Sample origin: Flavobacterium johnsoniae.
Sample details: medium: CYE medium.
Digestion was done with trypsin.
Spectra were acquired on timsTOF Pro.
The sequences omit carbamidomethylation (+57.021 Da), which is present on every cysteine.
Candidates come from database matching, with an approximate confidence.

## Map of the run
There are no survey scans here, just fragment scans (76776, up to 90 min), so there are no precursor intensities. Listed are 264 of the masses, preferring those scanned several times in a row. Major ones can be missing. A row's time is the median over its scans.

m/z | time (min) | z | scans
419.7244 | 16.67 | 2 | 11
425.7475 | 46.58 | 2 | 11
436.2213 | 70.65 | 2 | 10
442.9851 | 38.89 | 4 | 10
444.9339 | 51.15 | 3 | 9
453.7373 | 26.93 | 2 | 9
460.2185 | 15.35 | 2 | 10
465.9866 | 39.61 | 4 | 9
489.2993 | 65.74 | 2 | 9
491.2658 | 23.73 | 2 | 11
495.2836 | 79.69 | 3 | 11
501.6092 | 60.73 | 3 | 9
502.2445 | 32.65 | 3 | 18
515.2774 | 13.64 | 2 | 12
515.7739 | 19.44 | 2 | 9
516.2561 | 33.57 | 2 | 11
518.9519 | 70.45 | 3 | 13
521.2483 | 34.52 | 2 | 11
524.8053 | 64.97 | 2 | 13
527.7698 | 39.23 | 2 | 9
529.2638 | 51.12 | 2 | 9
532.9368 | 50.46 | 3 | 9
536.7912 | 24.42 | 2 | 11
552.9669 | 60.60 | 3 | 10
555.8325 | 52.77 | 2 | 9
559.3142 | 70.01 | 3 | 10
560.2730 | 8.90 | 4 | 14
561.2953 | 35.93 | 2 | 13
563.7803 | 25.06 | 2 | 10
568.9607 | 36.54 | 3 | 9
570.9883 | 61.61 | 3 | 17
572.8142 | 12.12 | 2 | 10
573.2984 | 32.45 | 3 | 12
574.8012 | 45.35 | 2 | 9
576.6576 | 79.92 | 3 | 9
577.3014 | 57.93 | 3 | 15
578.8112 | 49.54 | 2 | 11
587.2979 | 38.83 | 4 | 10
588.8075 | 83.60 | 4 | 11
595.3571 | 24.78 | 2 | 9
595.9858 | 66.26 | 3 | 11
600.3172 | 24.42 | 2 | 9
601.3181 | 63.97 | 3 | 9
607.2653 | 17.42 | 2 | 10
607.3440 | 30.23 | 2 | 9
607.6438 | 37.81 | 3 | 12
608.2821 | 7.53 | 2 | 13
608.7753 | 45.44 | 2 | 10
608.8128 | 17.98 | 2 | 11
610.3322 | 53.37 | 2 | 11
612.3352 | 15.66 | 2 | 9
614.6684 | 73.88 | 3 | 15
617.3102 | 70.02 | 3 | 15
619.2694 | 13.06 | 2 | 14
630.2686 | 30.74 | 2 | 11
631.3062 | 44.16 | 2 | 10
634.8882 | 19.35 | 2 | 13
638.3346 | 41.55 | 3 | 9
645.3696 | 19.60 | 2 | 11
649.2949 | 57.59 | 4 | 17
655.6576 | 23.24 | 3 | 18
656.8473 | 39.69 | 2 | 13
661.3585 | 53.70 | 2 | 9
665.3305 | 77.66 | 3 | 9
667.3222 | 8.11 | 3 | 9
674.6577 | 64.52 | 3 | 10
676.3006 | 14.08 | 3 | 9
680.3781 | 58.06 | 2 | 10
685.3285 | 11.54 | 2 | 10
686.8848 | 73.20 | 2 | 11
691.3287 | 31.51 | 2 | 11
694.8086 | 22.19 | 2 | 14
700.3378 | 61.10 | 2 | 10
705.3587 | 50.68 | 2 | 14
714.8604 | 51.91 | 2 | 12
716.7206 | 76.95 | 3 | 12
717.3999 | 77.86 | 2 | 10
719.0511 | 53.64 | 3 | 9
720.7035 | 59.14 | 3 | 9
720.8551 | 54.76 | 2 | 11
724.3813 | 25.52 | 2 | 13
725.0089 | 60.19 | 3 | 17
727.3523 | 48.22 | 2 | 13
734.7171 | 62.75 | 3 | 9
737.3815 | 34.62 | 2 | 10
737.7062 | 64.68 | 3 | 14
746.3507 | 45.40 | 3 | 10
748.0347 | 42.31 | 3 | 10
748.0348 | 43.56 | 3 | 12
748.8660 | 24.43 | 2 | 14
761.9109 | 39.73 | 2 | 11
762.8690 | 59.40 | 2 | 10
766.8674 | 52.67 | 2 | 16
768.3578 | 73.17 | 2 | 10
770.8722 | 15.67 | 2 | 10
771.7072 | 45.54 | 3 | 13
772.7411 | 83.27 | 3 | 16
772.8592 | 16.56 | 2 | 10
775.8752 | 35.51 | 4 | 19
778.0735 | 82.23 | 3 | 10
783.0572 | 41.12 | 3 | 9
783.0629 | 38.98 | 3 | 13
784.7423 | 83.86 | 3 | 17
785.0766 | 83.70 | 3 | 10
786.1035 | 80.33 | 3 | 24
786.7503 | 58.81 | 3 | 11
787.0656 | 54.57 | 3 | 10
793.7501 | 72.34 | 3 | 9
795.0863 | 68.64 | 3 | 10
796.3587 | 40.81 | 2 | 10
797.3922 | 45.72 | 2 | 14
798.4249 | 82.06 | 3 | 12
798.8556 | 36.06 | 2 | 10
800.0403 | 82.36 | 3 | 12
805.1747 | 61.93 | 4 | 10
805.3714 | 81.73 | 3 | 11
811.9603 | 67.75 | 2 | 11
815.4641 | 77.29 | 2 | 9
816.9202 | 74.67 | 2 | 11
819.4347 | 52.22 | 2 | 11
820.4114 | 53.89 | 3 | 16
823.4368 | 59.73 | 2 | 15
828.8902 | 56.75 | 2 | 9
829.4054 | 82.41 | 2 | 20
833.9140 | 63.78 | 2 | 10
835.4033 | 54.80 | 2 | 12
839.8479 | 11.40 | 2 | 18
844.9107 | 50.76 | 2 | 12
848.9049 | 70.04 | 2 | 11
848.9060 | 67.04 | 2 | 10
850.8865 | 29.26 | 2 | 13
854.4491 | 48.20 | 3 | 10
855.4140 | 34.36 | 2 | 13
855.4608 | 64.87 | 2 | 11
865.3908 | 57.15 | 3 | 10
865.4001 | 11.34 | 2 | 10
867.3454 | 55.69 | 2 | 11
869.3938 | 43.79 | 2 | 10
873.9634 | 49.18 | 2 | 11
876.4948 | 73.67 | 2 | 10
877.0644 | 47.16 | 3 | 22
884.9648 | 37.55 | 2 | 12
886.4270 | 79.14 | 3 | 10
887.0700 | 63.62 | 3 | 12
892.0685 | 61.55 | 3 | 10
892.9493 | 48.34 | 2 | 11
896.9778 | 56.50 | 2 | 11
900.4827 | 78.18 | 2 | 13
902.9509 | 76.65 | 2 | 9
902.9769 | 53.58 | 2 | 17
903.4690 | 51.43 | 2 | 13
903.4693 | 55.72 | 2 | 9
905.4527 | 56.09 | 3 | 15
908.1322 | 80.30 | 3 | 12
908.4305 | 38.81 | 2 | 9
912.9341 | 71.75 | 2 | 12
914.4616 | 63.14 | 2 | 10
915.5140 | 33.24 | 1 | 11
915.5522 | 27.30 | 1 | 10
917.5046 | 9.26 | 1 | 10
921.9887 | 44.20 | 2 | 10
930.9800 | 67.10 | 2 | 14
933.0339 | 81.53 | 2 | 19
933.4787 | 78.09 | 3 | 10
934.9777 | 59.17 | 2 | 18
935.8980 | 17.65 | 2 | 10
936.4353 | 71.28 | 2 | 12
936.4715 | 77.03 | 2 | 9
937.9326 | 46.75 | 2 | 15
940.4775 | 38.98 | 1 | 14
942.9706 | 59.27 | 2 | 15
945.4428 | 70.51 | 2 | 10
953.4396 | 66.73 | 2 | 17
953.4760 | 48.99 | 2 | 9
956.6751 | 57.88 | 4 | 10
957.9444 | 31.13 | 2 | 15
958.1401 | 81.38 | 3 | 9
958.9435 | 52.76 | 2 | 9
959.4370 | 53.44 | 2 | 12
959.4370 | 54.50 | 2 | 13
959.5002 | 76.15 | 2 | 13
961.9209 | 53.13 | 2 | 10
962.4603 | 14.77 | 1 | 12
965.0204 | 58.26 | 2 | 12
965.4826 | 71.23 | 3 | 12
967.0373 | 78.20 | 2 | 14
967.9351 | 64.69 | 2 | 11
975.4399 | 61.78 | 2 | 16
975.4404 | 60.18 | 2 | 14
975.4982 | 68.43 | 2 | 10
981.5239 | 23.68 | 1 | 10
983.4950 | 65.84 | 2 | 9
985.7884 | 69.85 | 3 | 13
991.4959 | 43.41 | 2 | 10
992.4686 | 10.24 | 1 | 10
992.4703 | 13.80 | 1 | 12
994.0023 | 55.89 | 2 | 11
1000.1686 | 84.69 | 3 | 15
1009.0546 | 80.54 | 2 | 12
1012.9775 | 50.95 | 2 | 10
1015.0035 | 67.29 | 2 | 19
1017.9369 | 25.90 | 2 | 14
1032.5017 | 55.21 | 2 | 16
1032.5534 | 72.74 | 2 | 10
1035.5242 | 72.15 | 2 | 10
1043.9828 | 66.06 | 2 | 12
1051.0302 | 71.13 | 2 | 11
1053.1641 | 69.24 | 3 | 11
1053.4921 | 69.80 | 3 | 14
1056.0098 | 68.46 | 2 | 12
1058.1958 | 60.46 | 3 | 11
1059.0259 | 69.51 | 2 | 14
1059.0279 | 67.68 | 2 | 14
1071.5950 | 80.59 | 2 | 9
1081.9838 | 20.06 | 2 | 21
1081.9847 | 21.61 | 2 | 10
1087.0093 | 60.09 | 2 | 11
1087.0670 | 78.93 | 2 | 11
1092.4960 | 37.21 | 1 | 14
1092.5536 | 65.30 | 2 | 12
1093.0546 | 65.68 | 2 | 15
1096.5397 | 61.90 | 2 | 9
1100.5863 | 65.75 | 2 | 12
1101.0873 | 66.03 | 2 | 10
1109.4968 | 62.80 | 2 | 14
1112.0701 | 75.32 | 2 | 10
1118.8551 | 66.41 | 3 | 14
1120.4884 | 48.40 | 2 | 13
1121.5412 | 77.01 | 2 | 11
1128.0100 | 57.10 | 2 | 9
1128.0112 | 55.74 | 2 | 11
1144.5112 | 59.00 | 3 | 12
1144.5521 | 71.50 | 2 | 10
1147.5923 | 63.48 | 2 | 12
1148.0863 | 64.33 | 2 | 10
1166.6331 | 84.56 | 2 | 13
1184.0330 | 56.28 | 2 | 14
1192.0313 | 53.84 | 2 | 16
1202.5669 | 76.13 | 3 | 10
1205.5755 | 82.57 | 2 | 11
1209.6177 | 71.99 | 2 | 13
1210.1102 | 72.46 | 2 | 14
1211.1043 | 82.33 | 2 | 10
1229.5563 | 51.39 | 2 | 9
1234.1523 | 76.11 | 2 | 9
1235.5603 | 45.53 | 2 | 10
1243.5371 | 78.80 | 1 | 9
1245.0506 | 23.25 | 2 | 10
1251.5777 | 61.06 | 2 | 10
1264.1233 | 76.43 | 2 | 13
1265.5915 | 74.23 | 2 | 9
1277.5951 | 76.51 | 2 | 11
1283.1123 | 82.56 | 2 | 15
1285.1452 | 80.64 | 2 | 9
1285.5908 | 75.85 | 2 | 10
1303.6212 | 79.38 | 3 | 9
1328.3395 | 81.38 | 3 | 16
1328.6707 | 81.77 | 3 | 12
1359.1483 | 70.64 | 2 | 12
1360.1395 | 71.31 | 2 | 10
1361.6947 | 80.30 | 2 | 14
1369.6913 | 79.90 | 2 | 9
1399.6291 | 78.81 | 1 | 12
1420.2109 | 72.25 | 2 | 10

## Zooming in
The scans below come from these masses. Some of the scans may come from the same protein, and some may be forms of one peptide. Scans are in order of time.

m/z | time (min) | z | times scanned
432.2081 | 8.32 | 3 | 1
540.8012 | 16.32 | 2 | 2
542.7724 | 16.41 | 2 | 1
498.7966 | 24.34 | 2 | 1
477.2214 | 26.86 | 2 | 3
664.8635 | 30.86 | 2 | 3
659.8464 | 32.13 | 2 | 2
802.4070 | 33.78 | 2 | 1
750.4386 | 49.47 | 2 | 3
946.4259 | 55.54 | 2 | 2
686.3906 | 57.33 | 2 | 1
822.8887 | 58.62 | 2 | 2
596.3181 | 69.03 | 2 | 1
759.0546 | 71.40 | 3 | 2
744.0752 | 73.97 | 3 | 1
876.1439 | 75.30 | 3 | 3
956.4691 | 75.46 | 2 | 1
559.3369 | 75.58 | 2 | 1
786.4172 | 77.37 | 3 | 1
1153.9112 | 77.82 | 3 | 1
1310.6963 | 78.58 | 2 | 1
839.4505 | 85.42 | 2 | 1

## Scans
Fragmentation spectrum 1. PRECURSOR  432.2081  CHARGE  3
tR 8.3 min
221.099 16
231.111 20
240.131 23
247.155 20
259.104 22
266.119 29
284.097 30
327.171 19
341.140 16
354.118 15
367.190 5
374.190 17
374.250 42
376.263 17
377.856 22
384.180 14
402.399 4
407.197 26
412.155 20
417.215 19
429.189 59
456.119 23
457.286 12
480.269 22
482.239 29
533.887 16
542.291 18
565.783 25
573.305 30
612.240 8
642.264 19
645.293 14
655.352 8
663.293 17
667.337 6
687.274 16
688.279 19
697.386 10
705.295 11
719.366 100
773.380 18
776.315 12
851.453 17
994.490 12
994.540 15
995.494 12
Assignment: YHQFESEKAR - 95%
From: TonB-dependent receptor, plug (Fjoh_4916, A5FA54)
Peak annotations:
221.099 16 none
231.111 20 none
240.131 23 none
247.155 20 none
259.104 22 none
266.119 29 none
284.097 30 none
327.171 19 none
341.140 16 none
354.118 15 none
367.190 5 none
374.190 17 none
374.250 42 y3+
376.263 17 none
377.856 22 y9+++
384.180 14 none
402.399 4 none
407.197 26 none
412.155 20 b3-NH3+
417.215 19 none
429.189 59 b3+
456.119 23 none
457.286 12 none
480.269 22 none
482.239 29 none
533.887 16 none
542.291 18 none
565.783 25 none
573.305 30 y5-NH3+
612.240 8 none
642.264 19 none
645.293 14 none
655.352 8 none
663.293 17 none
667.337 6 none
687.274 16 none
688.279 19 b5-NH3+
697.386 10 none
705.295 11 b5+
719.366 100 y6+
773.380 18 none
776.315 12 none
851.453 17 none
994.490 12 y8+
994.540 15 none
995.494 12 y8+ M+1

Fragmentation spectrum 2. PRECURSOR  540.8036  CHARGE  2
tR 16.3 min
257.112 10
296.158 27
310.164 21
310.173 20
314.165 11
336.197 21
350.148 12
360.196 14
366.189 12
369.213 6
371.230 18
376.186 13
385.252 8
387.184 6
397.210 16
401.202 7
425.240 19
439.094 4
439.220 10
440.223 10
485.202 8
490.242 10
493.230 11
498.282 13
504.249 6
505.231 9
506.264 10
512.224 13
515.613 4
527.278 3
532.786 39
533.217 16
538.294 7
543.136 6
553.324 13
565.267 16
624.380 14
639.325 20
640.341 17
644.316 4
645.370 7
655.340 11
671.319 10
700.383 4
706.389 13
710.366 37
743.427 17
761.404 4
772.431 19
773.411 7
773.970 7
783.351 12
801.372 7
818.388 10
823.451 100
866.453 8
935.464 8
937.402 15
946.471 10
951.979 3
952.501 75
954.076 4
Assignment: KEIATVEYK - 99%
From: Cobalt-zinc-cadmium resistance protein CzcA (SAMN05444388_10749, A0A1M5QJB6)
Peak annotations:
257.112 10 none
296.158 27 none
310.164 21 none
310.173 20 y2+
314.165 11 none
336.197 21 none
350.148 12 none
360.196 14 none
366.189 12 none
369.213 6 none
371.230 18 b3+
376.186 13 none
385.252 8 none
387.184 6 none
397.210 16 none
401.202 7 int ATVE
425.240 19 b4-NH3+
439.094 4 none
439.220 10 y3+
440.223 10 none
485.202 8 none
490.242 10 none
493.230 11 int TVEY
498.282 13 none
504.249 6 none
505.231 9 none
506.264 10 none
512.224 13 none
515.613 4 none
527.278 3 none
532.786 39 none
533.217 16 none
538.294 7 y4+
543.136 6 none
553.324 13 none
565.267 16 none
624.380 14 b6-H2O+
639.325 20 y5+
640.341 17 none
644.316 4 none
645.370 7 none
655.340 11 none
671.319 10 none
700.383 4 none
706.389 13 none
710.366 37 y6+
743.427 17 none
761.404 4 none
772.431 19 none
773.411 7 none
773.970 7 none
783.351 12 none
801.372 7 none
818.388 10 none
823.451 100 y7+
866.453 8 none
935.464 8 y8-NH3+
937.402 15 none
946.471 10 none
951.979 3 none
952.501 75 y8+
954.076 4 none

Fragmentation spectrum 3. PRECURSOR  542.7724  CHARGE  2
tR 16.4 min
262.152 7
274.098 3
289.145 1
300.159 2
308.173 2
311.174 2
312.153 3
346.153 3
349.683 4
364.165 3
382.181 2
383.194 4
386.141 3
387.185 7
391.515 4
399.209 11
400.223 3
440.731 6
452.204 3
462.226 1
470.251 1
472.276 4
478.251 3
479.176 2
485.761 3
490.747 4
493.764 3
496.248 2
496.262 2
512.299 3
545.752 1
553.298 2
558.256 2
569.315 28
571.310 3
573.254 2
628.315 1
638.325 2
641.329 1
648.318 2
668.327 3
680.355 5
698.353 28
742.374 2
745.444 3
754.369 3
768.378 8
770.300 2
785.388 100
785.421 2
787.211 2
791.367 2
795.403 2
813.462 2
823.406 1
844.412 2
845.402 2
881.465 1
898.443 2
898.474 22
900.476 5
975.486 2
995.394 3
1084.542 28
Assignment: DAISEGIHSR - 99%
From: Cobalt-zinc-cadmium resistance protein CzcA (SAMN05444388_10749, A0A1M5QJB6)
Peak annotations:
262.152 7 y2+
274.098 3 none
289.145 1 none
300.159 2 b3+
308.173 2 int GIH
311.174 2 none
312.153 3 none
346.153 3 none
349.683 4 y6++
364.165 3 none
382.181 2 y3-NH3+
383.194 4 none
386.141 3 none
387.185 7 b4+
391.515 4 none
399.209 11 y3+
400.223 3 none
440.731 6 y8-H2O++
452.204 3 none
462.226 1 none
470.251 1 none
472.276 4 none
478.251 3 none
479.176 2 none
485.761 3 none
490.747 4 none
493.764 3 none
496.248 2 none
496.262 2 none
512.299 3 y4+
545.752 1 none
553.298 2 none
558.256 2 none
569.315 28 y5+
571.310 3 none
573.254 2 b6+
628.315 1 none
638.325 2 none
641.329 1 none
648.318 2 none
668.327 3 b7-H2O+
680.355 5 y6-H2O+
698.353 28 y6+
742.374 2 none
745.444 3 none
754.369 3 none
768.378 8 y7-NH3+
770.300 2 none
785.388 100 y7+
785.421 2 none
787.211 2 none
791.367 2 none
795.403 2 a8+
813.462 2 none
823.406 1 b8+
844.412 2 none
845.402 2 none
881.465 1 none
898.443 2 none
898.474 22 y8+
900.476 5 none
975.486 2 none
995.394 3 none
1084.542 28 p+

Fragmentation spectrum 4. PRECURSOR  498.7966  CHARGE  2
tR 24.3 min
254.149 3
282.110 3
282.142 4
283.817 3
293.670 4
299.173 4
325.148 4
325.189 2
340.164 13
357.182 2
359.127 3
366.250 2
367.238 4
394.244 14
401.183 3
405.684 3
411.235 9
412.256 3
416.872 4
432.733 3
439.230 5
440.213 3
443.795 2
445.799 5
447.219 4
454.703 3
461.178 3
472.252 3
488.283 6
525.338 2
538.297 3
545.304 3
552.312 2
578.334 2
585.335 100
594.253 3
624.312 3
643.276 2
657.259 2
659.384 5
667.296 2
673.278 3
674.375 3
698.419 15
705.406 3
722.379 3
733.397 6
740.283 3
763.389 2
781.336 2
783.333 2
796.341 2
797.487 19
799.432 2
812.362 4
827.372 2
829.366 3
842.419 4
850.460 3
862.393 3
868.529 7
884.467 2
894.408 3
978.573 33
Assignment: QAVIPQNVK - 99%
From: TonB-dependent receptor, plug (Fjoh_4916, A5FA54)
Peak annotations:
254.149 3 none
282.110 3 none
282.142 4 b3-NH3+
283.817 3 none
293.670 4 none
299.173 4 b3+
325.148 4 none
325.189 2 none
340.164 13 int PQN
357.182 2 none
359.127 3 none
366.250 2 none
367.238 4 none
394.244 14 b4-H2O+
401.183 3 none
405.684 3 none
411.235 9 none
412.256 3 b4+
416.872 4 none
432.733 3 none
439.230 5 int PQNV
440.213 3 none
443.795 2 none
445.799 5 none
447.219 4 none
454.703 3 none
461.178 3 none
472.252 3 none
488.283 6 y4+
525.338 2 none
538.297 3 none
545.304 3 none
552.312 2 none
578.334 2 none
585.335 100 y5+
594.253 3 none
624.312 3 none
643.276 2 none
657.259 2 none
659.384 5 none
667.296 2 none
673.278 3 none
674.375 3 none
698.419 15 y6+
705.406 3 none
722.379 3 none
733.397 6 b7-H2O+
740.283 3 none
763.389 2 none
781.336 2 none
783.333 2 none
796.341 2 none
797.487 19 y7+
799.432 2 none
812.362 4 none
827.372 2 none
829.366 3 none
842.419 4 none
850.460 3 none
862.393 3 none
868.529 7 y8+
884.467 2 none
894.408 3 none
978.573 33 none

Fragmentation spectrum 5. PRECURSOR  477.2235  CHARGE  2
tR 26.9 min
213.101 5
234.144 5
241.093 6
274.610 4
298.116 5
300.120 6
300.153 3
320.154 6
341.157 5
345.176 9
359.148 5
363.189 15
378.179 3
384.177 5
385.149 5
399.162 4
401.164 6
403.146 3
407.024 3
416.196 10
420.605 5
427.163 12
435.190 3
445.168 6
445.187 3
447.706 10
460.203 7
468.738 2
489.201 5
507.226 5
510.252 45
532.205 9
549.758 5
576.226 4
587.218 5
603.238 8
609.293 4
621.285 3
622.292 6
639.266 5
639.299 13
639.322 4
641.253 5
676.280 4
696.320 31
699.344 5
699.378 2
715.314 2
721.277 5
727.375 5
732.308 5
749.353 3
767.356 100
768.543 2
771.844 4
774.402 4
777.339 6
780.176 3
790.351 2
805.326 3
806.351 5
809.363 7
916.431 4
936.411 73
Assignment: WAGEFESK - 99%
From: Cobalt-zinc-cadmium resistance protein CzcA (SAMN05444388_10749, A0A1M5QJB6)
Peak annotations:
213.101 5 none
234.144 5 y2+
241.093 6 none
274.610 4 none
298.116 5 none
300.120 6 none
300.153 3 none
320.154 6 y5++
341.157 5 none
345.176 9 y3-H2O+
359.148 5 none
363.189 15 y3+
378.179 3 none
384.177 5 y7++
385.149 5 none
399.162 4 none
401.164 6 none
403.146 3 none
407.024 3 none
416.196 10 none
420.605 5 none
427.163 12 none
435.190 3 none
445.168 6 none
445.187 3 none
447.706 10 none
460.203 7 none
468.738 2 none
489.201 5 none
507.226 5 none
510.252 45 y4+
532.205 9 none
549.758 5 none
576.226 4 none
587.218 5 none
603.238 8 none
609.293 4 none
621.285 3 y5-H2O+
622.292 6 none
639.266 5 none
639.299 13 y5+
639.322 4 none
641.253 5 none
676.280 4 none
696.320 31 y6+
699.344 5 none
699.378 2 none
715.314 2 none
721.277 5 none
727.375 5 none
732.308 5 none
749.353 3 y7-H2O+
767.356 100 y7+
768.543 2 none
771.844 4 none
774.402 4 none
777.339 6 none
780.176 3 none
790.351 2 none
805.326 3 none
806.351 5 none
809.363 7 none
916.431 4 none
936.411 73 none

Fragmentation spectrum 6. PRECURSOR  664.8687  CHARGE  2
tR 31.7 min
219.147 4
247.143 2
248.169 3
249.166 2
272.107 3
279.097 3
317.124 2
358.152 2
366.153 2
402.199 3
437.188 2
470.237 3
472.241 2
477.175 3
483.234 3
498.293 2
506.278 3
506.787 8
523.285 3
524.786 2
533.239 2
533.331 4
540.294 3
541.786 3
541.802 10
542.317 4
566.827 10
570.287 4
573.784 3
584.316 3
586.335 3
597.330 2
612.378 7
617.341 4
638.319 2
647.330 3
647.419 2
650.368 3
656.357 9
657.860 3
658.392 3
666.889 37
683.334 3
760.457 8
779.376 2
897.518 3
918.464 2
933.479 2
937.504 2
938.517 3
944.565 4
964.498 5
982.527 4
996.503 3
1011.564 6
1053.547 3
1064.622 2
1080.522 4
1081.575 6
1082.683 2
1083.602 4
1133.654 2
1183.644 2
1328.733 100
Assignment: FVANHNLSVVTK - 99%
From: TonB-dependent receptor, plug (Fjoh_4916, A5FA54)
Peak annotations:
219.147 4 a2+
247.143 2 b2+
248.169 3 none
249.166 2 none
272.107 3 none
279.097 3 none
317.124 2 none
358.152 2 none
366.153 2 none
402.199 3 none
437.188 2 none
470.237 3 none
472.241 2 none
477.175 3 none
483.234 3 none
498.293 2 none
506.278 3 y9++
506.787 8 none
523.285 3 none
524.786 2 none
533.239 2 none
533.331 4 y5+
540.294 3 none
541.786 3 none
541.802 10 y10++
542.317 4 none
566.827 10 none
570.287 4 none
573.784 3 none
584.316 3 none
586.335 3 none
597.330 2 none
612.378 7 none
617.341 4 none
638.319 2 none
647.330 3 none
647.419 2 none
650.368 3 none
656.357 9 p-NH3++
657.860 3 none
658.392 3 none
666.889 37 none
683.334 3 b6+
760.457 8 y7+
779.376 2 b7-NH3+
897.518 3 y8+
918.464 2 none
933.479 2 none
937.504 2 none
938.517 3 none
944.565 4 none
964.498 5 b9-H2O+
982.527 4 b9+
996.503 3 none
1011.564 6 y9+
1053.547 3 none
1064.622 2 none
1080.522 4 none
1081.575 6 b10+
1082.683 2 none
1083.602 4 none
1133.654 2 none
1183.644 2 none
1328.733 100 p+

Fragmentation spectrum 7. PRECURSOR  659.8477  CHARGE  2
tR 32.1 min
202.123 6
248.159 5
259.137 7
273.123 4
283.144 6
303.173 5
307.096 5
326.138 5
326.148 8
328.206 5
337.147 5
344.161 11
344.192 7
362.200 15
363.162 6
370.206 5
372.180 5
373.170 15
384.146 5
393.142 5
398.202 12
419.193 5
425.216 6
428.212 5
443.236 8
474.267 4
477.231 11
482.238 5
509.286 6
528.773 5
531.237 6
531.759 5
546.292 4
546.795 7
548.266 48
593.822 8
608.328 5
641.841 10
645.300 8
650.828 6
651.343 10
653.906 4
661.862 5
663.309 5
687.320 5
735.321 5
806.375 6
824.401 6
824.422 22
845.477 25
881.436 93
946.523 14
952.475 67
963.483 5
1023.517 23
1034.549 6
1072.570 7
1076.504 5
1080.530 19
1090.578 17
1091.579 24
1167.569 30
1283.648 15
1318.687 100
Assignment: DLGSTIEEAQKK - 90%
From: Cobalt-zinc-cadmium resistance protein CzcA (SAMN05444388_10749, A0A1M5QJB6)
Peak annotations:
202.123 6 none
248.159 5 none
259.137 7 none
273.123 4 none
283.144 6 none
303.173 5 none
307.096 5 none
326.138 5 none
326.148 8 none
328.206 5 none
337.147 5 none
344.161 11 none
344.192 7 none
362.200 15 none
363.162 6 none
370.206 5 none
372.180 5 none
373.170 15 b4+
384.146 5 none
393.142 5 none
398.202 12 none
419.193 5 none
425.216 6 none
428.212 5 none
443.236 8 none
474.267 4 none
477.231 11 none
482.238 5 none
509.286 6 none
528.773 5 none
531.237 6 none
531.759 5 none
546.292 4 none
546.795 7 none
548.266 48 none
593.822 8 y11-NH3++
608.328 5 none
641.841 10 none
645.300 8 none
650.828 6 p-H2O++
651.343 10 p-NH3++
653.906 4 none
661.862 5 none
663.309 5 none
687.320 5 none
735.321 5 none
806.375 6 none
824.401 6 none
824.422 22 none
845.477 25 y7+
881.436 93 none
946.523 14 y8+
952.475 67 none
963.483 5 none
1023.517 23 none
1034.549 6 none
1072.570 7 y10-H2O+
1076.504 5 none
1080.530 19 none
1090.578 17 y10+
1091.579 24 none
1167.569 30 none
1283.648 15 none
1318.687 100 p+

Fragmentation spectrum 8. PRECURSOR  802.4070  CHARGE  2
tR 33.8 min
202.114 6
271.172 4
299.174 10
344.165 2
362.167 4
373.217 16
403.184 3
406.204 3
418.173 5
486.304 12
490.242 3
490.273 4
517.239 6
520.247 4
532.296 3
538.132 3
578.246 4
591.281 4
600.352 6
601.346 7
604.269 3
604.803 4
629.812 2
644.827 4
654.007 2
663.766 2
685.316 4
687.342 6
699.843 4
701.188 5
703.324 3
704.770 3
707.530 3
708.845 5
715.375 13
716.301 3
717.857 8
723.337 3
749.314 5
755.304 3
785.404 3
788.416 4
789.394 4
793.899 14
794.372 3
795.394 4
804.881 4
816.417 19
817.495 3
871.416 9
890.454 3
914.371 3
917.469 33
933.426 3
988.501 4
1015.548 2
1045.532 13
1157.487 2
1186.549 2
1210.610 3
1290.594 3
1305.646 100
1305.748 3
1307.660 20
Assignment: VAQPYGATTN(deam)NLPTR - 90%; VAQPYGATTNN(deam)LPTR - 10%
From: TonB-dependent receptor, plug (Fjoh_4916, A5FA54)
Peak annotations for the leading candidate:
202.114 6 none
271.172 4 a3+
299.174 10 b3+
344.165 2 none
362.167 4 none
373.217 16 y3+
403.184 3 none
406.204 3 none
418.173 5 none
486.304 12 y4+
490.242 3 none
490.273 4 none
517.239 6 none
520.247 4 none
532.296 3 none
538.132 3 none
578.246 4 none
591.281 4 int PYGATT
600.352 6 y5+
601.346 7 none
604.269 3 none
604.803 4 y11++
629.812 2 none
644.827 4 none
654.007 2 none
663.766 2 none
685.316 4 none
687.342 6 b7+
699.843 4 none
701.188 5 none
703.324 3 none
704.770 3 none
707.530 3 none
708.845 5 y13-NH3++
715.375 13 y6+
716.301 3 none
717.857 8 none
723.337 3 none
749.314 5 none
755.304 3 none
785.404 3 none
788.416 4 none
789.394 4 none
793.899 14 p-NH3++
794.372 3 none
795.394 4 none
804.881 4 none
816.417 19 y7+
817.495 3 none
871.416 9 b9-H2O+
890.454 3 none
914.371 3 none
917.469 33 y8+
933.426 3 none
988.501 4 y9+
1015.548 2 none
1045.532 13 y10+
1157.487 2 none
1186.549 2 none
1210.610 3 none
1290.594 3 none
1305.646 100 y12+
1305.748 3 none
1307.660 20 none

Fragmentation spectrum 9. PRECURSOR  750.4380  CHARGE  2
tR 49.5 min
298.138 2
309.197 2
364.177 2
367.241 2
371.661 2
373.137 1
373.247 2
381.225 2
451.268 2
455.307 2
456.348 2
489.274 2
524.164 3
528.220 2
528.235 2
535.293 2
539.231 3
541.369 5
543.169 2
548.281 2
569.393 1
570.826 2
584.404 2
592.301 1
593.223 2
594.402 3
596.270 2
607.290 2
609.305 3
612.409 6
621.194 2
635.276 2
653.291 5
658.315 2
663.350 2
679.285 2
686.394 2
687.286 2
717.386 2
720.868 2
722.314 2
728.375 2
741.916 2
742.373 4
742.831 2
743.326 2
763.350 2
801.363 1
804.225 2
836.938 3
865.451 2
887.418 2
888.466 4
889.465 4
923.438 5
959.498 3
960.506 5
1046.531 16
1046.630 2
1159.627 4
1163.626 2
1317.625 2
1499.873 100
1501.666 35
Assignment: KVILSAPSEVDTIK - 90%
From: Glyceraldehyde 3-phosphate dehydrogenase (SAMN05444388_103213, A0A1M5KU26)
Peak annotations:
298.138 2 none
309.197 2 none
364.177 2 none
367.241 2 none
371.661 2 none
373.137 1 none
373.247 2 none
381.225 2 none
451.268 2 none
455.307 2 none
456.348 2 none
489.274 2 none
524.164 3 none
528.220 2 none
528.235 2 none
535.293 2 none
539.231 3 none
541.369 5 b5+
543.169 2 none
548.281 2 none
569.393 1 none
570.826 2 none
584.404 2 none
592.301 1 none
593.223 2 none
594.402 3 b6-H2O+
596.270 2 none
607.290 2 none
609.305 3 none
612.409 6 b6+
621.194 2 none
635.276 2 none
653.291 5 none
658.315 2 none
663.350 2 none
679.285 2 none
686.394 2 y13++
687.286 2 none
717.386 2 none
720.868 2 none
722.314 2 none
728.375 2 none
741.916 2 p-NH3++
742.373 4 none
742.831 2 none
743.326 2 none
763.350 2 none
801.363 1 none
804.225 2 none
836.938 3 none
865.451 2 none
887.418 2 none
888.466 4 y8+
889.465 4 y8+ M+1
923.438 5 none
959.498 3 y9+
960.506 5 none
1046.531 16 y10+
1046.630 2 none
1159.627 4 y11+
1163.626 2 none
1317.625 2 none
1499.873 100 p+
1501.666 35 none

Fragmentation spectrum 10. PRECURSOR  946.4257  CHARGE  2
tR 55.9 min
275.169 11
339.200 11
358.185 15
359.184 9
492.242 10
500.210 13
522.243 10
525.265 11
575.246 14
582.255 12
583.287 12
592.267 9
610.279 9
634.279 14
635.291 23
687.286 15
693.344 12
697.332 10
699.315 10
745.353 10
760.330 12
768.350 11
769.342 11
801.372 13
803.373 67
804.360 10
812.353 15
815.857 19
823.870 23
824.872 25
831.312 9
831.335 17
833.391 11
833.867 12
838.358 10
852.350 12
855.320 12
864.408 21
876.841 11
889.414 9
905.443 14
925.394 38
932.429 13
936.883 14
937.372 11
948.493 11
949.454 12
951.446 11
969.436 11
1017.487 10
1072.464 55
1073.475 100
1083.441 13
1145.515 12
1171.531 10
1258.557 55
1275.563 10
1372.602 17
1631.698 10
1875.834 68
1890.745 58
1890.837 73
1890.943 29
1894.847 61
Assignment: DIQYNSVFNNN(deam)GSGYAK - 60%; DIQYNSVFNN(deam)NGSGYAK - 15%; DIQYNSVFN(deam)NNGSGYAK - 15%
From: TonB-dependent receptor, plug (Fjoh_4916, A5FA54)
Peak annotations for the leading candidate:
275.169 11 none
339.200 11 none
358.185 15 none
359.184 9 none
492.242 10 none
500.210 13 none
522.243 10 none
525.265 11 y5+
575.246 14 none
582.255 12 none
583.287 12 none
592.267 9 none
610.279 9 none
634.279 14 b5+
635.291 23 none
687.286 15 none
693.344 12 none
697.332 10 none
699.315 10 none
745.353 10 none
760.330 12 none
768.350 11 none
769.342 11 none
801.372 13 none
803.373 67 none
804.360 10 none
812.353 15 none
815.857 19 none
823.870 23 none
824.872 25 none
831.312 9 none
831.335 17 none
833.391 11 none
833.867 12 none
838.358 10 none
852.350 12 none
855.320 12 none
864.408 21 none
876.841 11 none
889.414 9 none
905.443 14 none
925.394 38 y9+
932.429 13 none
936.883 14 none
937.372 11 none
948.493 11 none
949.454 12 none
951.446 11 none
969.436 11 none
1017.487 10 none
1072.464 55 y10+
1073.475 100 none
1083.441 13 none
1145.515 12 none
1171.531 10 y11+
1258.557 55 y12+
1275.563 10 none
1372.602 17 y13+
1631.698 10 none
1875.834 68 none
1890.745 58 none
1890.837 73 none
1890.943 29 none
1894.847 61 none

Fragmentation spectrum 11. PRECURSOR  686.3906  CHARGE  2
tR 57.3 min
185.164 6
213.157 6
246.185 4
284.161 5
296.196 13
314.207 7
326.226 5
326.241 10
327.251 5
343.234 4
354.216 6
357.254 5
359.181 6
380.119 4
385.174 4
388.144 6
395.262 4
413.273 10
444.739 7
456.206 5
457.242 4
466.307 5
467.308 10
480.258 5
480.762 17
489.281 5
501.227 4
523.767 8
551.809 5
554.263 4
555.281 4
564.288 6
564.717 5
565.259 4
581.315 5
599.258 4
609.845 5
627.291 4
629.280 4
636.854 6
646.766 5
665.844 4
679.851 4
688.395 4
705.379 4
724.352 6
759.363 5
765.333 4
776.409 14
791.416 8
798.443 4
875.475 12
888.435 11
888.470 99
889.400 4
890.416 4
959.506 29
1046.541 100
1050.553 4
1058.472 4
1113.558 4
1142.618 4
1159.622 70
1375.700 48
Relative to scan 9, this peptide measures about 128.09 Da lighter. The peaks in common include that scan's y8+, y9+, y10+ and y11+. Moved by the same mass: scan 9's b5+ to 413.273 (b4+ here).
Assignment: VILSAPSEVDTIK - 99%
From: Glyceraldehyde 3-phosphate dehydrogenase (SAMN05444388_103213, A0A1M5KU26)
Peak annotations:
185.164 6 a2+
213.157 6 b2+
246.185 4 none
284.161 5 none
296.196 13 int ILS-H2O
314.207 7 int ILS
326.226 5 none
326.241 10 b3+
327.251 5 none
343.234 4 y3-H2O+
354.216 6 none
357.254 5 none
359.181 6 none
380.119 4 none
385.174 4 int APSE
388.144 6 none
395.262 4 b4-H2O+
413.273 10 b4+
444.739 7 y8++
456.206 5 none
457.242 4 none
466.307 5 b5-H2O+
467.308 10 none
480.258 5 y9++
480.762 17 none
489.281 5 none
501.227 4 none
523.767 8 y10++
551.809 5 none
554.263 4 none
555.281 4 none
564.288 6 none
564.717 5 none
565.259 4 none
581.315 5 none
599.258 4 none
609.845 5 none
627.291 4 none
629.280 4 int PSEVDT
636.854 6 y12++
646.766 5 none
665.844 4 none
679.851 4 none
688.395 4 none
705.379 4 none
724.352 6 none
759.363 5 none
765.333 4 none
776.409 14 none
791.416 8 y7+
798.443 4 none
875.475 12 none
888.435 11 none
888.470 99 y8+
889.400 4 none
890.416 4 none
959.506 29 y9+
1046.541 100 y10+
1050.553 4 none
1058.472 4 none
1113.558 4 none
1142.618 4 none
1159.622 70 y11+
1375.700 48 none

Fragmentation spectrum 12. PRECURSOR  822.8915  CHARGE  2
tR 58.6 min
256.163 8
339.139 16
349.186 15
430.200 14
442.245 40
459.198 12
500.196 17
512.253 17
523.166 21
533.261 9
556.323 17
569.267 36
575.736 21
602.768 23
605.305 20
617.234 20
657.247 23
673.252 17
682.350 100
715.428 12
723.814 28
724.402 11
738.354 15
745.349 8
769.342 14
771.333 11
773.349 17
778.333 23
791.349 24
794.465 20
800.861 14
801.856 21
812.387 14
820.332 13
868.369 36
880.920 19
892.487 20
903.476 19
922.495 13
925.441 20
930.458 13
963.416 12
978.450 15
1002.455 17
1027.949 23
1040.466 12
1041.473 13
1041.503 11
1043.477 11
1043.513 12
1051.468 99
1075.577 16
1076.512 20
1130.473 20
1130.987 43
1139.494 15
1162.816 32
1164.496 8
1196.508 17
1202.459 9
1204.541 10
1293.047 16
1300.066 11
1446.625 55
Assignment: VVGWYDNEIGYSSR - 99%
From: Glyceraldehyde 3-phosphate dehydrogenase (SAMN05444388_103213, A0A1M5KU26)
Peak annotations:
256.163 8 b3+
339.139 16 none
349.186 15 y3+
430.200 14 none
442.245 40 b4+
459.198 12 none
500.196 17 none
512.253 17 y4+
523.166 21 none
533.261 9 none
556.323 17 none
569.267 36 y5+
575.736 21 none
602.768 23 none
605.305 20 b5+
617.234 20 none
657.247 23 none
673.252 17 none
682.350 100 y6+
715.428 12 none
723.814 28 y12++
724.402 11 none
738.354 15 none
745.349 8 none
769.342 14 none
771.333 11 none
773.349 17 y13++
778.333 23 none
791.349 24 none
794.465 20 none
800.861 14 none
801.856 21 none
812.387 14 none
820.332 13 none
868.369 36 none
880.920 19 none
892.487 20 none
903.476 19 none
922.495 13 none
925.441 20 y8+
930.458 13 none
963.416 12 b8+
978.450 15 none
1002.455 17 none
1027.949 23 none
1040.466 12 y9+
1041.473 13 y9+ M+1
1041.503 11 none
1043.477 11 none
1043.513 12 none
1051.468 99 none
1075.577 16 none
1076.512 20 b9+
1130.473 20 none
1130.987 43 none
1139.494 15 none
1162.816 32 none
1164.496 8 none
1196.508 17 none
1202.459 9 none
1204.541 10 none
1293.047 16 none
1300.066 11 none
1446.625 55 y12+

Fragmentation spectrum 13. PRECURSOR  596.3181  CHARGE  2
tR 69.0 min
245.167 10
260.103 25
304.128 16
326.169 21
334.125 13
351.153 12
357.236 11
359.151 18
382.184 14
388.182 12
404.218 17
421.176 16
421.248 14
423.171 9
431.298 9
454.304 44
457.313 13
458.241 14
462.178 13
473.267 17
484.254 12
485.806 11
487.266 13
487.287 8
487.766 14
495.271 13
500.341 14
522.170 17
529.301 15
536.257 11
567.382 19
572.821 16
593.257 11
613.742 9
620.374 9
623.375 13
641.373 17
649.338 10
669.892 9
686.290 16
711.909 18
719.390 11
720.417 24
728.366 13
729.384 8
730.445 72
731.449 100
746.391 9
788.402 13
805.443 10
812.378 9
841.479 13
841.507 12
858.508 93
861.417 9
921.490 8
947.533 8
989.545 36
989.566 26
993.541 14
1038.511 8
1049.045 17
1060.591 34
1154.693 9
Assignment: MAMQYLPLPK - 99%
From: Prokaryotic RING finger family 4 (Fjoh_4747, A5FAM6)
Peak annotations:
245.167 10 none
260.103 25 none
304.128 16 none
326.169 21 none
334.125 13 b3+
351.153 12 none
357.236 11 none
359.151 18 none
382.184 14 none
388.182 12 none
404.218 17 none
421.176 16 none
421.248 14 y7-NH3++
423.171 9 int MQY
431.298 9 none
454.304 44 y4+
457.313 13 none
458.241 14 none
462.178 13 b4+
473.267 17 none
484.254 12 none
485.806 11 none
487.266 13 none
487.287 8 int YLPL
487.766 14 none
495.271 13 y8++
500.341 14 none
522.170 17 none
529.301 15 none
536.257 11 none
567.382 19 y5+
572.821 16 none
593.257 11 none
613.742 9 none
620.374 9 none
623.375 13 none
641.373 17 none
649.338 10 none
669.892 9 none
686.290 16 none
711.909 18 none
719.390 11 none
720.417 24 none
728.366 13 none
729.384 8 none
730.445 72 y6+
731.449 100 none
746.391 9 none
788.402 13 none
805.443 10 none
812.378 9 none
841.479 13 y7-NH3+
841.507 12 none
858.508 93 y7+
861.417 9 none
921.490 8 none
947.533 8 none
989.545 36 y8+
989.566 26 none
993.541 14 none
1038.511 8 none
1049.045 17 none
1060.591 34 y9+
1154.693 9 none

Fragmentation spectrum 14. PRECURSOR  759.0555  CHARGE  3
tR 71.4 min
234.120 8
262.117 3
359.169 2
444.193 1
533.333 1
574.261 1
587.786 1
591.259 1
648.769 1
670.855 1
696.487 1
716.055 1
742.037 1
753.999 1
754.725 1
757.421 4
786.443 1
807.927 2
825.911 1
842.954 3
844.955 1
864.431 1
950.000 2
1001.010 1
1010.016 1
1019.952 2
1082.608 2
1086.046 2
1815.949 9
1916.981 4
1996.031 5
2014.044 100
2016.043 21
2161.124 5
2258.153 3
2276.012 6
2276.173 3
Assignment: NFPTMATPSFVANHNLSVVTK - 90%
From: TonB-dependent receptor, plug (Fjoh_4916, A5FA54)
Peak annotations:
234.120 8 a2+
262.117 3 b2+
359.169 2 b3+
444.193 1 none
533.333 1 y5+
574.261 1 none
587.786 1 none
591.259 1 b5+
648.769 1 none
670.855 1 none
696.487 1 none
716.055 1 none
742.037 1 none
753.999 1 none
754.725 1 none
757.421 4 none
786.443 1 none
807.927 2 none
825.911 1 none
842.954 3 y16++
844.955 1 none
864.431 1 none
950.000 2 y18-H2O++
1001.010 1 none
1010.016 1 none
1019.952 2 none
1082.608 2 y10+
1086.046 2 none
1815.949 9 y17+
1916.981 4 y18+
1996.031 5 y19-H2O+
2014.044 100 y19+
2016.043 21 none
2161.124 5 y20+
2258.153 3 none
2276.012 6 none
2276.173 3 none

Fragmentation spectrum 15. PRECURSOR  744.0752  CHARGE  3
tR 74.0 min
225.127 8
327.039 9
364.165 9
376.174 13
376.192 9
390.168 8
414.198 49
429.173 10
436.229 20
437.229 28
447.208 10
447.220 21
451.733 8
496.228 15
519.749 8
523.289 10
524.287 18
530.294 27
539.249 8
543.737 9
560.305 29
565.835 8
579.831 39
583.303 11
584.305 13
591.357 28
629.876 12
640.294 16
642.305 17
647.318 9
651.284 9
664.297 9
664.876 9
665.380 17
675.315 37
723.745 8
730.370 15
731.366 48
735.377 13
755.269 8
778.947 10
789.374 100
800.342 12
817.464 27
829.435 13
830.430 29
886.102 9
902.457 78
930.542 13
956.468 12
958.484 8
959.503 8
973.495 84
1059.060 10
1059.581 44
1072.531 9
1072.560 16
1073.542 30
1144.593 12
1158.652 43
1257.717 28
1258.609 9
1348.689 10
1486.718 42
Assignment: LLINHPEIEVVAINDIADNK - 99%
From: Glyceraldehyde 3-phosphate dehydrogenase (SAMN05444388_103213, A0A1M5KU26)
Peak annotations:
225.127 8 none
327.039 9 none
364.165 9 int HPE
376.174 13 none
376.192 9 none
390.168 8 none
414.198 49 none
429.173 10 none
436.229 20 none
437.229 28 none
447.208 10 none
447.220 21 y4+
451.733 8 y8++
496.228 15 none
519.749 8 none
523.289 10 none
524.287 18 none
530.294 27 b9++
539.249 8 none
543.737 9 none
560.305 29 y5+
565.835 8 none
579.831 39 b10++
583.303 11 none
584.305 13 none
591.357 28 b5+
629.876 12 none
640.294 16 none
642.305 17 none
647.318 9 none
651.284 9 none
664.297 9 none
664.876 9 b12++
665.380 17 none
675.315 37 none
723.745 8 none
730.370 15 none
731.366 48 none
735.377 13 none
755.269 8 none
778.947 10 none
789.374 100 y7+
800.342 12 none
817.464 27 b7+
829.435 13 none
830.430 29 none
886.102 9 none
902.457 78 y8+
930.542 13 b8+
956.468 12 y9-NH3+
958.484 8 none
959.503 8 none
973.495 84 y9+
1059.060 10 y19++
1059.581 44 b9+
1072.531 9 none
1072.560 16 y10+
1073.542 30 none
1144.593 12 none
1158.652 43 b10+
1257.717 28 b11+
1258.609 9 none
1348.689 10 none
1486.718 42 none
Likely interfering peptide: GVADANQVFFGFGR (2+, m/z 742.86): b5+ at 414.198, y4+ at 436.229, y6+ at 730.370, y7+ at 829.435

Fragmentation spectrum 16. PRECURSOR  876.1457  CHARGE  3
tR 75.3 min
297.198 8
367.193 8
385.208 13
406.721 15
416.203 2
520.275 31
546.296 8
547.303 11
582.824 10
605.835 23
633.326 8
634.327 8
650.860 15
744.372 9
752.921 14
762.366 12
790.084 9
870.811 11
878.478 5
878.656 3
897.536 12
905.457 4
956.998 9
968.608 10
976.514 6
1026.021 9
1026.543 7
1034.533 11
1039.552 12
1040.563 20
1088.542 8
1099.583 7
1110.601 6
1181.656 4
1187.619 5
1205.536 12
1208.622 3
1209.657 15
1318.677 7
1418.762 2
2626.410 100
Assignment: LRENINALDAVVITAGTLESGDKAR - 90%
From: TonB-dependent receptor, plug (Fjoh_4916, A5FA54)
Peak annotations:
297.198 8 none
367.193 8 none
385.208 13 int DAVV
406.721 15 none
416.203 2 none
520.275 31 b9++
546.296 8 y5+
547.303 11 none
582.824 10 none
605.835 23 none
633.326 8 y6+
634.327 8 none
650.860 15 none
744.372 9 y7-H2O+
752.921 14 b14-H2O++
762.366 12 y7+
790.084 9 none
870.811 11 none
878.478 5 none
878.656 3 none
897.536 12 none
905.457 4 none
956.998 9 none
968.608 10 none
976.514 6 y9+
1026.021 9 none
1026.543 7 none
1034.533 11 none
1039.552 12 b9+
1040.563 20 none
1088.542 8 none
1099.583 7 none
1110.601 6 b10+
1181.656 4 a11+
1187.619 5 y12-H2O+
1205.536 12 none
1208.622 3 none
1209.657 15 b11+
1318.677 7 y13+
1418.762 2 none
2626.410 100 p+

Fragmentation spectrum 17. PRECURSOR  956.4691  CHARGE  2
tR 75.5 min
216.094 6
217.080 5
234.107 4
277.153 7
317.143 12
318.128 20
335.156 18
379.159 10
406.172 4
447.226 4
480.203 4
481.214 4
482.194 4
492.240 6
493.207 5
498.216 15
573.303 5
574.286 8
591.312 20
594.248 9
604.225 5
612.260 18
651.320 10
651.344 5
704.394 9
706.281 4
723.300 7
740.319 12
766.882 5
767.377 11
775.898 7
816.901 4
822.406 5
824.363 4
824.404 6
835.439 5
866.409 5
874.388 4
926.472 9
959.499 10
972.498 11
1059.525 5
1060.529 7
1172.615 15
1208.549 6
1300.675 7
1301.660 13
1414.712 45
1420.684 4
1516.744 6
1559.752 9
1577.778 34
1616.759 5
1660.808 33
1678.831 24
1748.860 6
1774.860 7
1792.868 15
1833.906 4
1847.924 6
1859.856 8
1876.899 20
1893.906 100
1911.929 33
Assignment: not identified

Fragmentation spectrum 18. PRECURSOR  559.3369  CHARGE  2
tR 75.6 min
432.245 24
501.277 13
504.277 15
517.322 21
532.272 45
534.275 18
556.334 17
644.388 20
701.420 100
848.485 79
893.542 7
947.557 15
Assignment: GLVFGVLDVAK - 99%
From: Prokaryotic RING finger family 4 (Fjoh_4747, A5FAM6)
Peak annotations:
432.245 24 y4+
501.277 13 none
504.277 15 none
517.322 21 none
532.272 45 none
534.275 18 none
556.334 17 none
644.388 20 none
701.420 100 y7+
848.485 79 y8+
893.542 7 none
947.557 15 y9+

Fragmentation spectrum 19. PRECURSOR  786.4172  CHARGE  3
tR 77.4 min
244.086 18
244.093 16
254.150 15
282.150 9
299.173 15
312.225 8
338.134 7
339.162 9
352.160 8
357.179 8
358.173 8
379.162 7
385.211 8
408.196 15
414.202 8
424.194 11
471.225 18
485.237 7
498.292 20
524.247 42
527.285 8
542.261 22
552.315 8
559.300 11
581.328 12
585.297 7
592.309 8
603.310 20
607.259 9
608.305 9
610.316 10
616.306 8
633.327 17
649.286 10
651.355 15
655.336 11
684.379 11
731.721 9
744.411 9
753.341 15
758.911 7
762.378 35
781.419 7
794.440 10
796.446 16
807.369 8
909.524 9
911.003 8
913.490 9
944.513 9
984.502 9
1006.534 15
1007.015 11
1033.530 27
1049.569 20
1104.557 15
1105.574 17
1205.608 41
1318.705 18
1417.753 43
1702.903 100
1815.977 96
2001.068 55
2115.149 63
Against scan 16, this peptide measures about 269.19 Da lighter. Recurring here: that scan's y6+, y7+ and y13+.
Assignment: ENINALDAVVITAGTLESGDKAR - 99%
From: TonB-dependent receptor, plug (Fjoh_4916, A5FA54)
Peak annotations:
244.086 18 none
244.093 16 b2+
254.150 15 none
282.150 9 none
299.173 15 int INA
312.225 8 none
338.134 7 none
339.162 9 b3-H2O+
352.160 8 none
357.179 8 b3+
358.173 8 none
379.162 7 none
385.211 8 int DAVV
408.196 15 none
414.202 8 int NALD
424.194 11 none
471.225 18 b4+
485.237 7 none
498.292 20 none
524.247 42 b5-H2O+
527.285 8 none
542.261 22 b5+
552.315 8 none
559.300 11 none
581.328 12 none
585.297 7 none
592.309 8 none
603.310 20 y12++
607.259 9 none
608.305 9 none
610.316 10 none
616.306 8 y6-NH3+
633.327 17 y6+
649.286 10 none
651.355 15 none
655.336 11 b6+
684.379 11 none
731.721 9 none
744.411 9 none
753.341 15 b7-NH3+
758.911 7 y15++
762.378 35 y7+
781.419 7 none
794.440 10 y16++
796.446 16 none
807.369 8 none
909.524 9 none
911.003 8 none
913.490 9 none
944.513 9 none
984.502 9 none
1006.534 15 none
1007.015 11 none
1033.530 27 y10+
1049.569 20 none
1104.557 15 y11+
1105.574 17 y22-H2O++
1205.608 41 y12+
1318.705 18 y13+
1417.753 43 y14+
1702.903 100 y17+
1815.977 96 y18+
2001.068 55 y20+
2115.149 63 none

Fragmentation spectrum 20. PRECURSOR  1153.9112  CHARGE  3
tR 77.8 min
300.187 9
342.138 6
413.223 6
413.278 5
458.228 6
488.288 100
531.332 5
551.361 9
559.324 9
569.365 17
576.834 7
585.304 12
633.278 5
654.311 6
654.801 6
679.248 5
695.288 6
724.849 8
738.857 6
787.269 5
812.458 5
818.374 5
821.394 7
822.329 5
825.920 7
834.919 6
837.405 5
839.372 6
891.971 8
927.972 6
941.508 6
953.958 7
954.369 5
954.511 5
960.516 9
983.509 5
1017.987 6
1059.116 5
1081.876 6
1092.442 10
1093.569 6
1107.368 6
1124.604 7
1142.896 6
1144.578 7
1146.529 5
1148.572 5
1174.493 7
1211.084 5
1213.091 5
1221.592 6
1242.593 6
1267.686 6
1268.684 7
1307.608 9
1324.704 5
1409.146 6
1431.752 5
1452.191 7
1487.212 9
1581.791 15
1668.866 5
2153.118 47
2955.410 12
Assignment: TVVLGVNENILDGTENIVSNASCTTNNAAPMIK - 90%
From: Glyceraldehyde 3-phosphate dehydrogenase (SAMN05444388_103213, A0A1M5KU26)
Peak annotations:
300.187 9 b3+
342.138 6 none
413.223 6 int APMI
413.278 5 b4+
458.228 6 int TENI
488.288 100 y4+
531.332 5 none
551.361 9 b6-H2O+
559.324 9 y5+
569.365 17 b6+
576.834 7 none
585.304 12 none
633.278 5 none
654.311 6 y12++
654.801 6 none
679.248 5 none
695.288 6 none
724.849 8 none
738.857 6 none
787.269 5 none
812.458 5 b8+
818.374 5 none
821.394 7 none
822.329 5 none
825.920 7 none
834.919 6 none
837.405 5 none
839.372 6 none
891.971 8 none
927.972 6 none
941.508 6 none
953.958 7 none
954.369 5 none
954.511 5 none
960.516 9 none
983.509 5 none
1017.987 6 y19++
1059.116 5 none
1081.876 6 none
1092.442 10 none
1093.569 6 none
1107.368 6 none
1124.604 7 none
1142.896 6 none
1144.578 7 none
1146.529 5 none
1148.572 5 none
1174.493 7 none
1211.084 5 y23++
1213.091 5 none
1221.592 6 none
1242.593 6 none
1267.686 6 b12+
1268.684 7 b12+ M+1
1307.608 9 y12+
1324.704 5 b13+
1409.146 6 none
1431.752 5 none
1452.191 7 none
1487.212 9 y28-NH3++
1581.791 15 none
1668.866 5 b16+
2153.118 47 b21+
2955.410 12 b29-NH3+

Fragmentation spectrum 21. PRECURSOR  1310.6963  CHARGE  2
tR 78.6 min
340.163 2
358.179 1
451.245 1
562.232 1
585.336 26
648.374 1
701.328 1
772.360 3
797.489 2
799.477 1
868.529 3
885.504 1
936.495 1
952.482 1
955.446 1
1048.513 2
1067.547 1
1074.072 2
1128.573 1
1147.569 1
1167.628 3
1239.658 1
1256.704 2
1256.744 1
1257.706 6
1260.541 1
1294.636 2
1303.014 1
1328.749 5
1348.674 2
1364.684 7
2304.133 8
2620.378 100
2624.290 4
Compared with scan 4, the neutral mass is about 1623.80 Da heavier. Recurring here: that scan's y5+, y7+ and y8+.
Assignment: SSLSVNMAYINLAPYQAVIPQNVK - 60%; none of these - 40%
From: TonB-dependent receptor, plug (Fjoh_4916, A5FA54), if the peptide is right
Peak annotations:
340.163 2 int PQN
358.179 1 none
451.245 1 none
562.232 1 none
585.336 26 y5+
648.374 1 none
701.328 1 b7-H2O+
772.360 3 b8-H2O+
797.489 2 y7+
799.477 1 none
868.529 3 y8+
885.504 1 none
936.495 1 none
952.482 1 none
955.446 1 none
1048.513 2 b10-H2O+
1067.547 1 none
1074.072 2 y19++
1128.573 1 none
1147.569 1 none
1167.628 3 none
1239.658 1 none
1256.704 2 y11+
1256.744 1 none
1257.706 6 none
1260.541 1 none
1294.636 2 none
1303.014 1 none
1328.749 5 none
1348.674 2 none
1364.684 7 b13+
2304.133 8 none
2620.378 100 p+
2624.290 4 none

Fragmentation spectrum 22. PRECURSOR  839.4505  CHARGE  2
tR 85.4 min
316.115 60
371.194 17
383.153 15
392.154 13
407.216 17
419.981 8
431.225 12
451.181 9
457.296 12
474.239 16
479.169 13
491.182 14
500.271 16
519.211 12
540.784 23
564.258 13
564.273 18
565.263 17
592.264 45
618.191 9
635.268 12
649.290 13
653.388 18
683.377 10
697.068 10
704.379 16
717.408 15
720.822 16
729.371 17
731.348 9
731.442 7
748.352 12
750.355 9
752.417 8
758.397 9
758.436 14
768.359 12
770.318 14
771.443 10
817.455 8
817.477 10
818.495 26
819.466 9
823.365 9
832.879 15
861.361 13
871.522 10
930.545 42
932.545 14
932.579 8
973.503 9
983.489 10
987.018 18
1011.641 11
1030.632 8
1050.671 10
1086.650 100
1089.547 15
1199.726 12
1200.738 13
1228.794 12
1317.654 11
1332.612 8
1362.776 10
Assignment: DEAYIGVLIDDLITK - 99%
From: tRNA uridine 5-carboxymethylaminomethyl modification enzyme MnmG (mnmG, A5FL86)
Peak annotations:
316.115 60 b3+
371.194 17 none
383.153 15 none
392.154 13 none
407.216 17 none
419.981 8 none
431.225 12 none
451.181 9 a4+
457.296 12 y4-NH3+
474.239 16 none
479.169 13 b4+
491.182 14 none
500.271 16 none
519.211 12 none
540.784 23 none
564.258 13 none
564.273 18 none
565.263 17 none
592.264 45 b5+
618.191 9 none
635.268 12 none
649.290 13 b6+
653.388 18 none
683.377 10 none
697.068 10 none
704.379 16 y6+
717.408 15 y13++
720.822 16 none
729.371 17 none
731.348 9 none
731.442 7 none
748.352 12 b7+
750.355 9 none
752.417 8 none
758.397 9 none
758.436 14 none
768.359 12 none
770.318 14 none
771.443 10 none
817.455 8 none
817.477 10 y7+
818.495 26 none
819.466 9 none
823.365 9 none
832.879 15 none
861.361 13 none
871.522 10 none
930.545 42 y8+
932.545 14 none
932.579 8 none
973.503 9 none
983.489 10 none
987.018 18 none
1011.641 11 none
1030.632 8 none
1050.671 10 none
1086.650 100 y10+
1089.547 15 b10+
1199.726 12 y11+
1200.738 13 y11+ M+1
1228.794 12 none
1317.654 11 b12+
1332.612 8 none
1362.776 10 y12+

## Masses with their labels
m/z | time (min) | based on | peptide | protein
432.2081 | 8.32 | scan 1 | YHQFESEKAR | TonB-dependent receptor, plug (A5FA54)
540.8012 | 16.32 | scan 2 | KEIATVEYK | Cobalt-zinc-cadmium resistance protein CzcA (A0A1M5QJB6)
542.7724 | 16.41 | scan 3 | DAISEGIHSR | Cobalt-zinc-cadmium resistance protein CzcA (A0A1M5QJB6)
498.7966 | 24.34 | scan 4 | QAVIPQNVK | TonB-dependent receptor, plug (A5FA54)
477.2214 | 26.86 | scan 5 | WAGEFESK | Cobalt-zinc-cadmium resistance protein CzcA (A0A1M5QJB6)
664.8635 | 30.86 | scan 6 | FVANHNLSVVTK | TonB-dependent receptor, plug (A5FA54)
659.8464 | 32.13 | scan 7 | DLGSTIEEAQKK | Cobalt-zinc-cadmium resistance protein CzcA (A0A1M5QJB6)
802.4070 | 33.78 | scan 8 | VAQPYGATTN(deam)NLPTR (site uncertain) | TonB-dependent receptor, plug (A5FA54)
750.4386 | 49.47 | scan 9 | KVILSAPSEVDTIK | Glyceraldehyde 3-phosphate dehydrogenase (A0A1M5KU26)
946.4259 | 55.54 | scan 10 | DIQYNSVFNNN(deam)GSGYAK (site uncertain) | TonB-dependent receptor, plug (A5FA54)
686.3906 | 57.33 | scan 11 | VILSAPSEVDTIK | Glyceraldehyde 3-phosphate dehydrogenase (A0A1M5KU26)
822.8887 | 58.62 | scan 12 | VVGWYDNEIGYSSR | Glyceraldehyde 3-phosphate dehydrogenase (A0A1M5KU26)
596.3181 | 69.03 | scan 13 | MAMQYLPLPK | Prokaryotic RING finger family 4 (A5FAM6)
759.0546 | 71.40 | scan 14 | NFPTMATPSFVANHNLSVVTK | TonB-dependent receptor, plug (A5FA54)
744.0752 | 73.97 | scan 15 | LLINHPEIEVVAINDIADNK | Glyceraldehyde 3-phosphate dehydrogenase (A0A1M5KU26)
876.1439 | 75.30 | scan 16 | LRENINALDAVVITAGTLESGDKAR | TonB-dependent receptor, plug (A5FA54)
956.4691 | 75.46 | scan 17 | unknown | -
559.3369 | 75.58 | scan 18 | GLVFGVLDVAK | Prokaryotic RING finger family 4 (A5FAM6)
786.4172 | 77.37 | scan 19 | ENINALDAVVITAGTLESGDKAR | TonB-dependent receptor, plug (A5FA54)
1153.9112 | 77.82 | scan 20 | TVVLGVNENILDGTENIVSNASCTTNNAAPMIK | Glyceraldehyde 3-phosphate dehydrogenase (A0A1M5KU26)
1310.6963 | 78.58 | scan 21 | SSLSVNMAYINLAPYQAVIPQNVK (uncertain) | TonB-dependent receptor, plug (A5FA54), if the peptide is right
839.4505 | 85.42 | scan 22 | DEAYIGVLIDDLITK | mnmG

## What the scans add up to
- Scans 1, 4, 6, 8, 10, 14, 16 and 19: 8 peptides of TonB-dependent receptor, plug (Fjoh_4916, A5FA54). These scans cover residues 94-118, 175-189, 267-275, 492-501, 535-551 and 583-603 of its 719 residues. Scan 21 may belong here too.
- Scans 2, 3, 5 and 7: 4 peptides of Cobalt-zinc-cadmium resistance protein CzcA (SAMN05444388_10749, A0A1M5QJB6). These scans cover residues 795-803, 828-839, 854-861 and 956-965 of its 1034 residues.
- Scans 9, 11, 12, 15 and 20: 5 peptides of Glyceraldehyde 3-phosphate dehydrogenase (SAMN05444388_103213, A0A1M5KU26). These scans cover residues 20-39, 116-162 and 308-321 of its 332 residues.
- Scans 13 and 18: 2 peptides of Prokaryotic RING finger family 4 (Fjoh_4747, A5FAM6). These scans cover residues 191-200 and 658-668 of its 746 residues.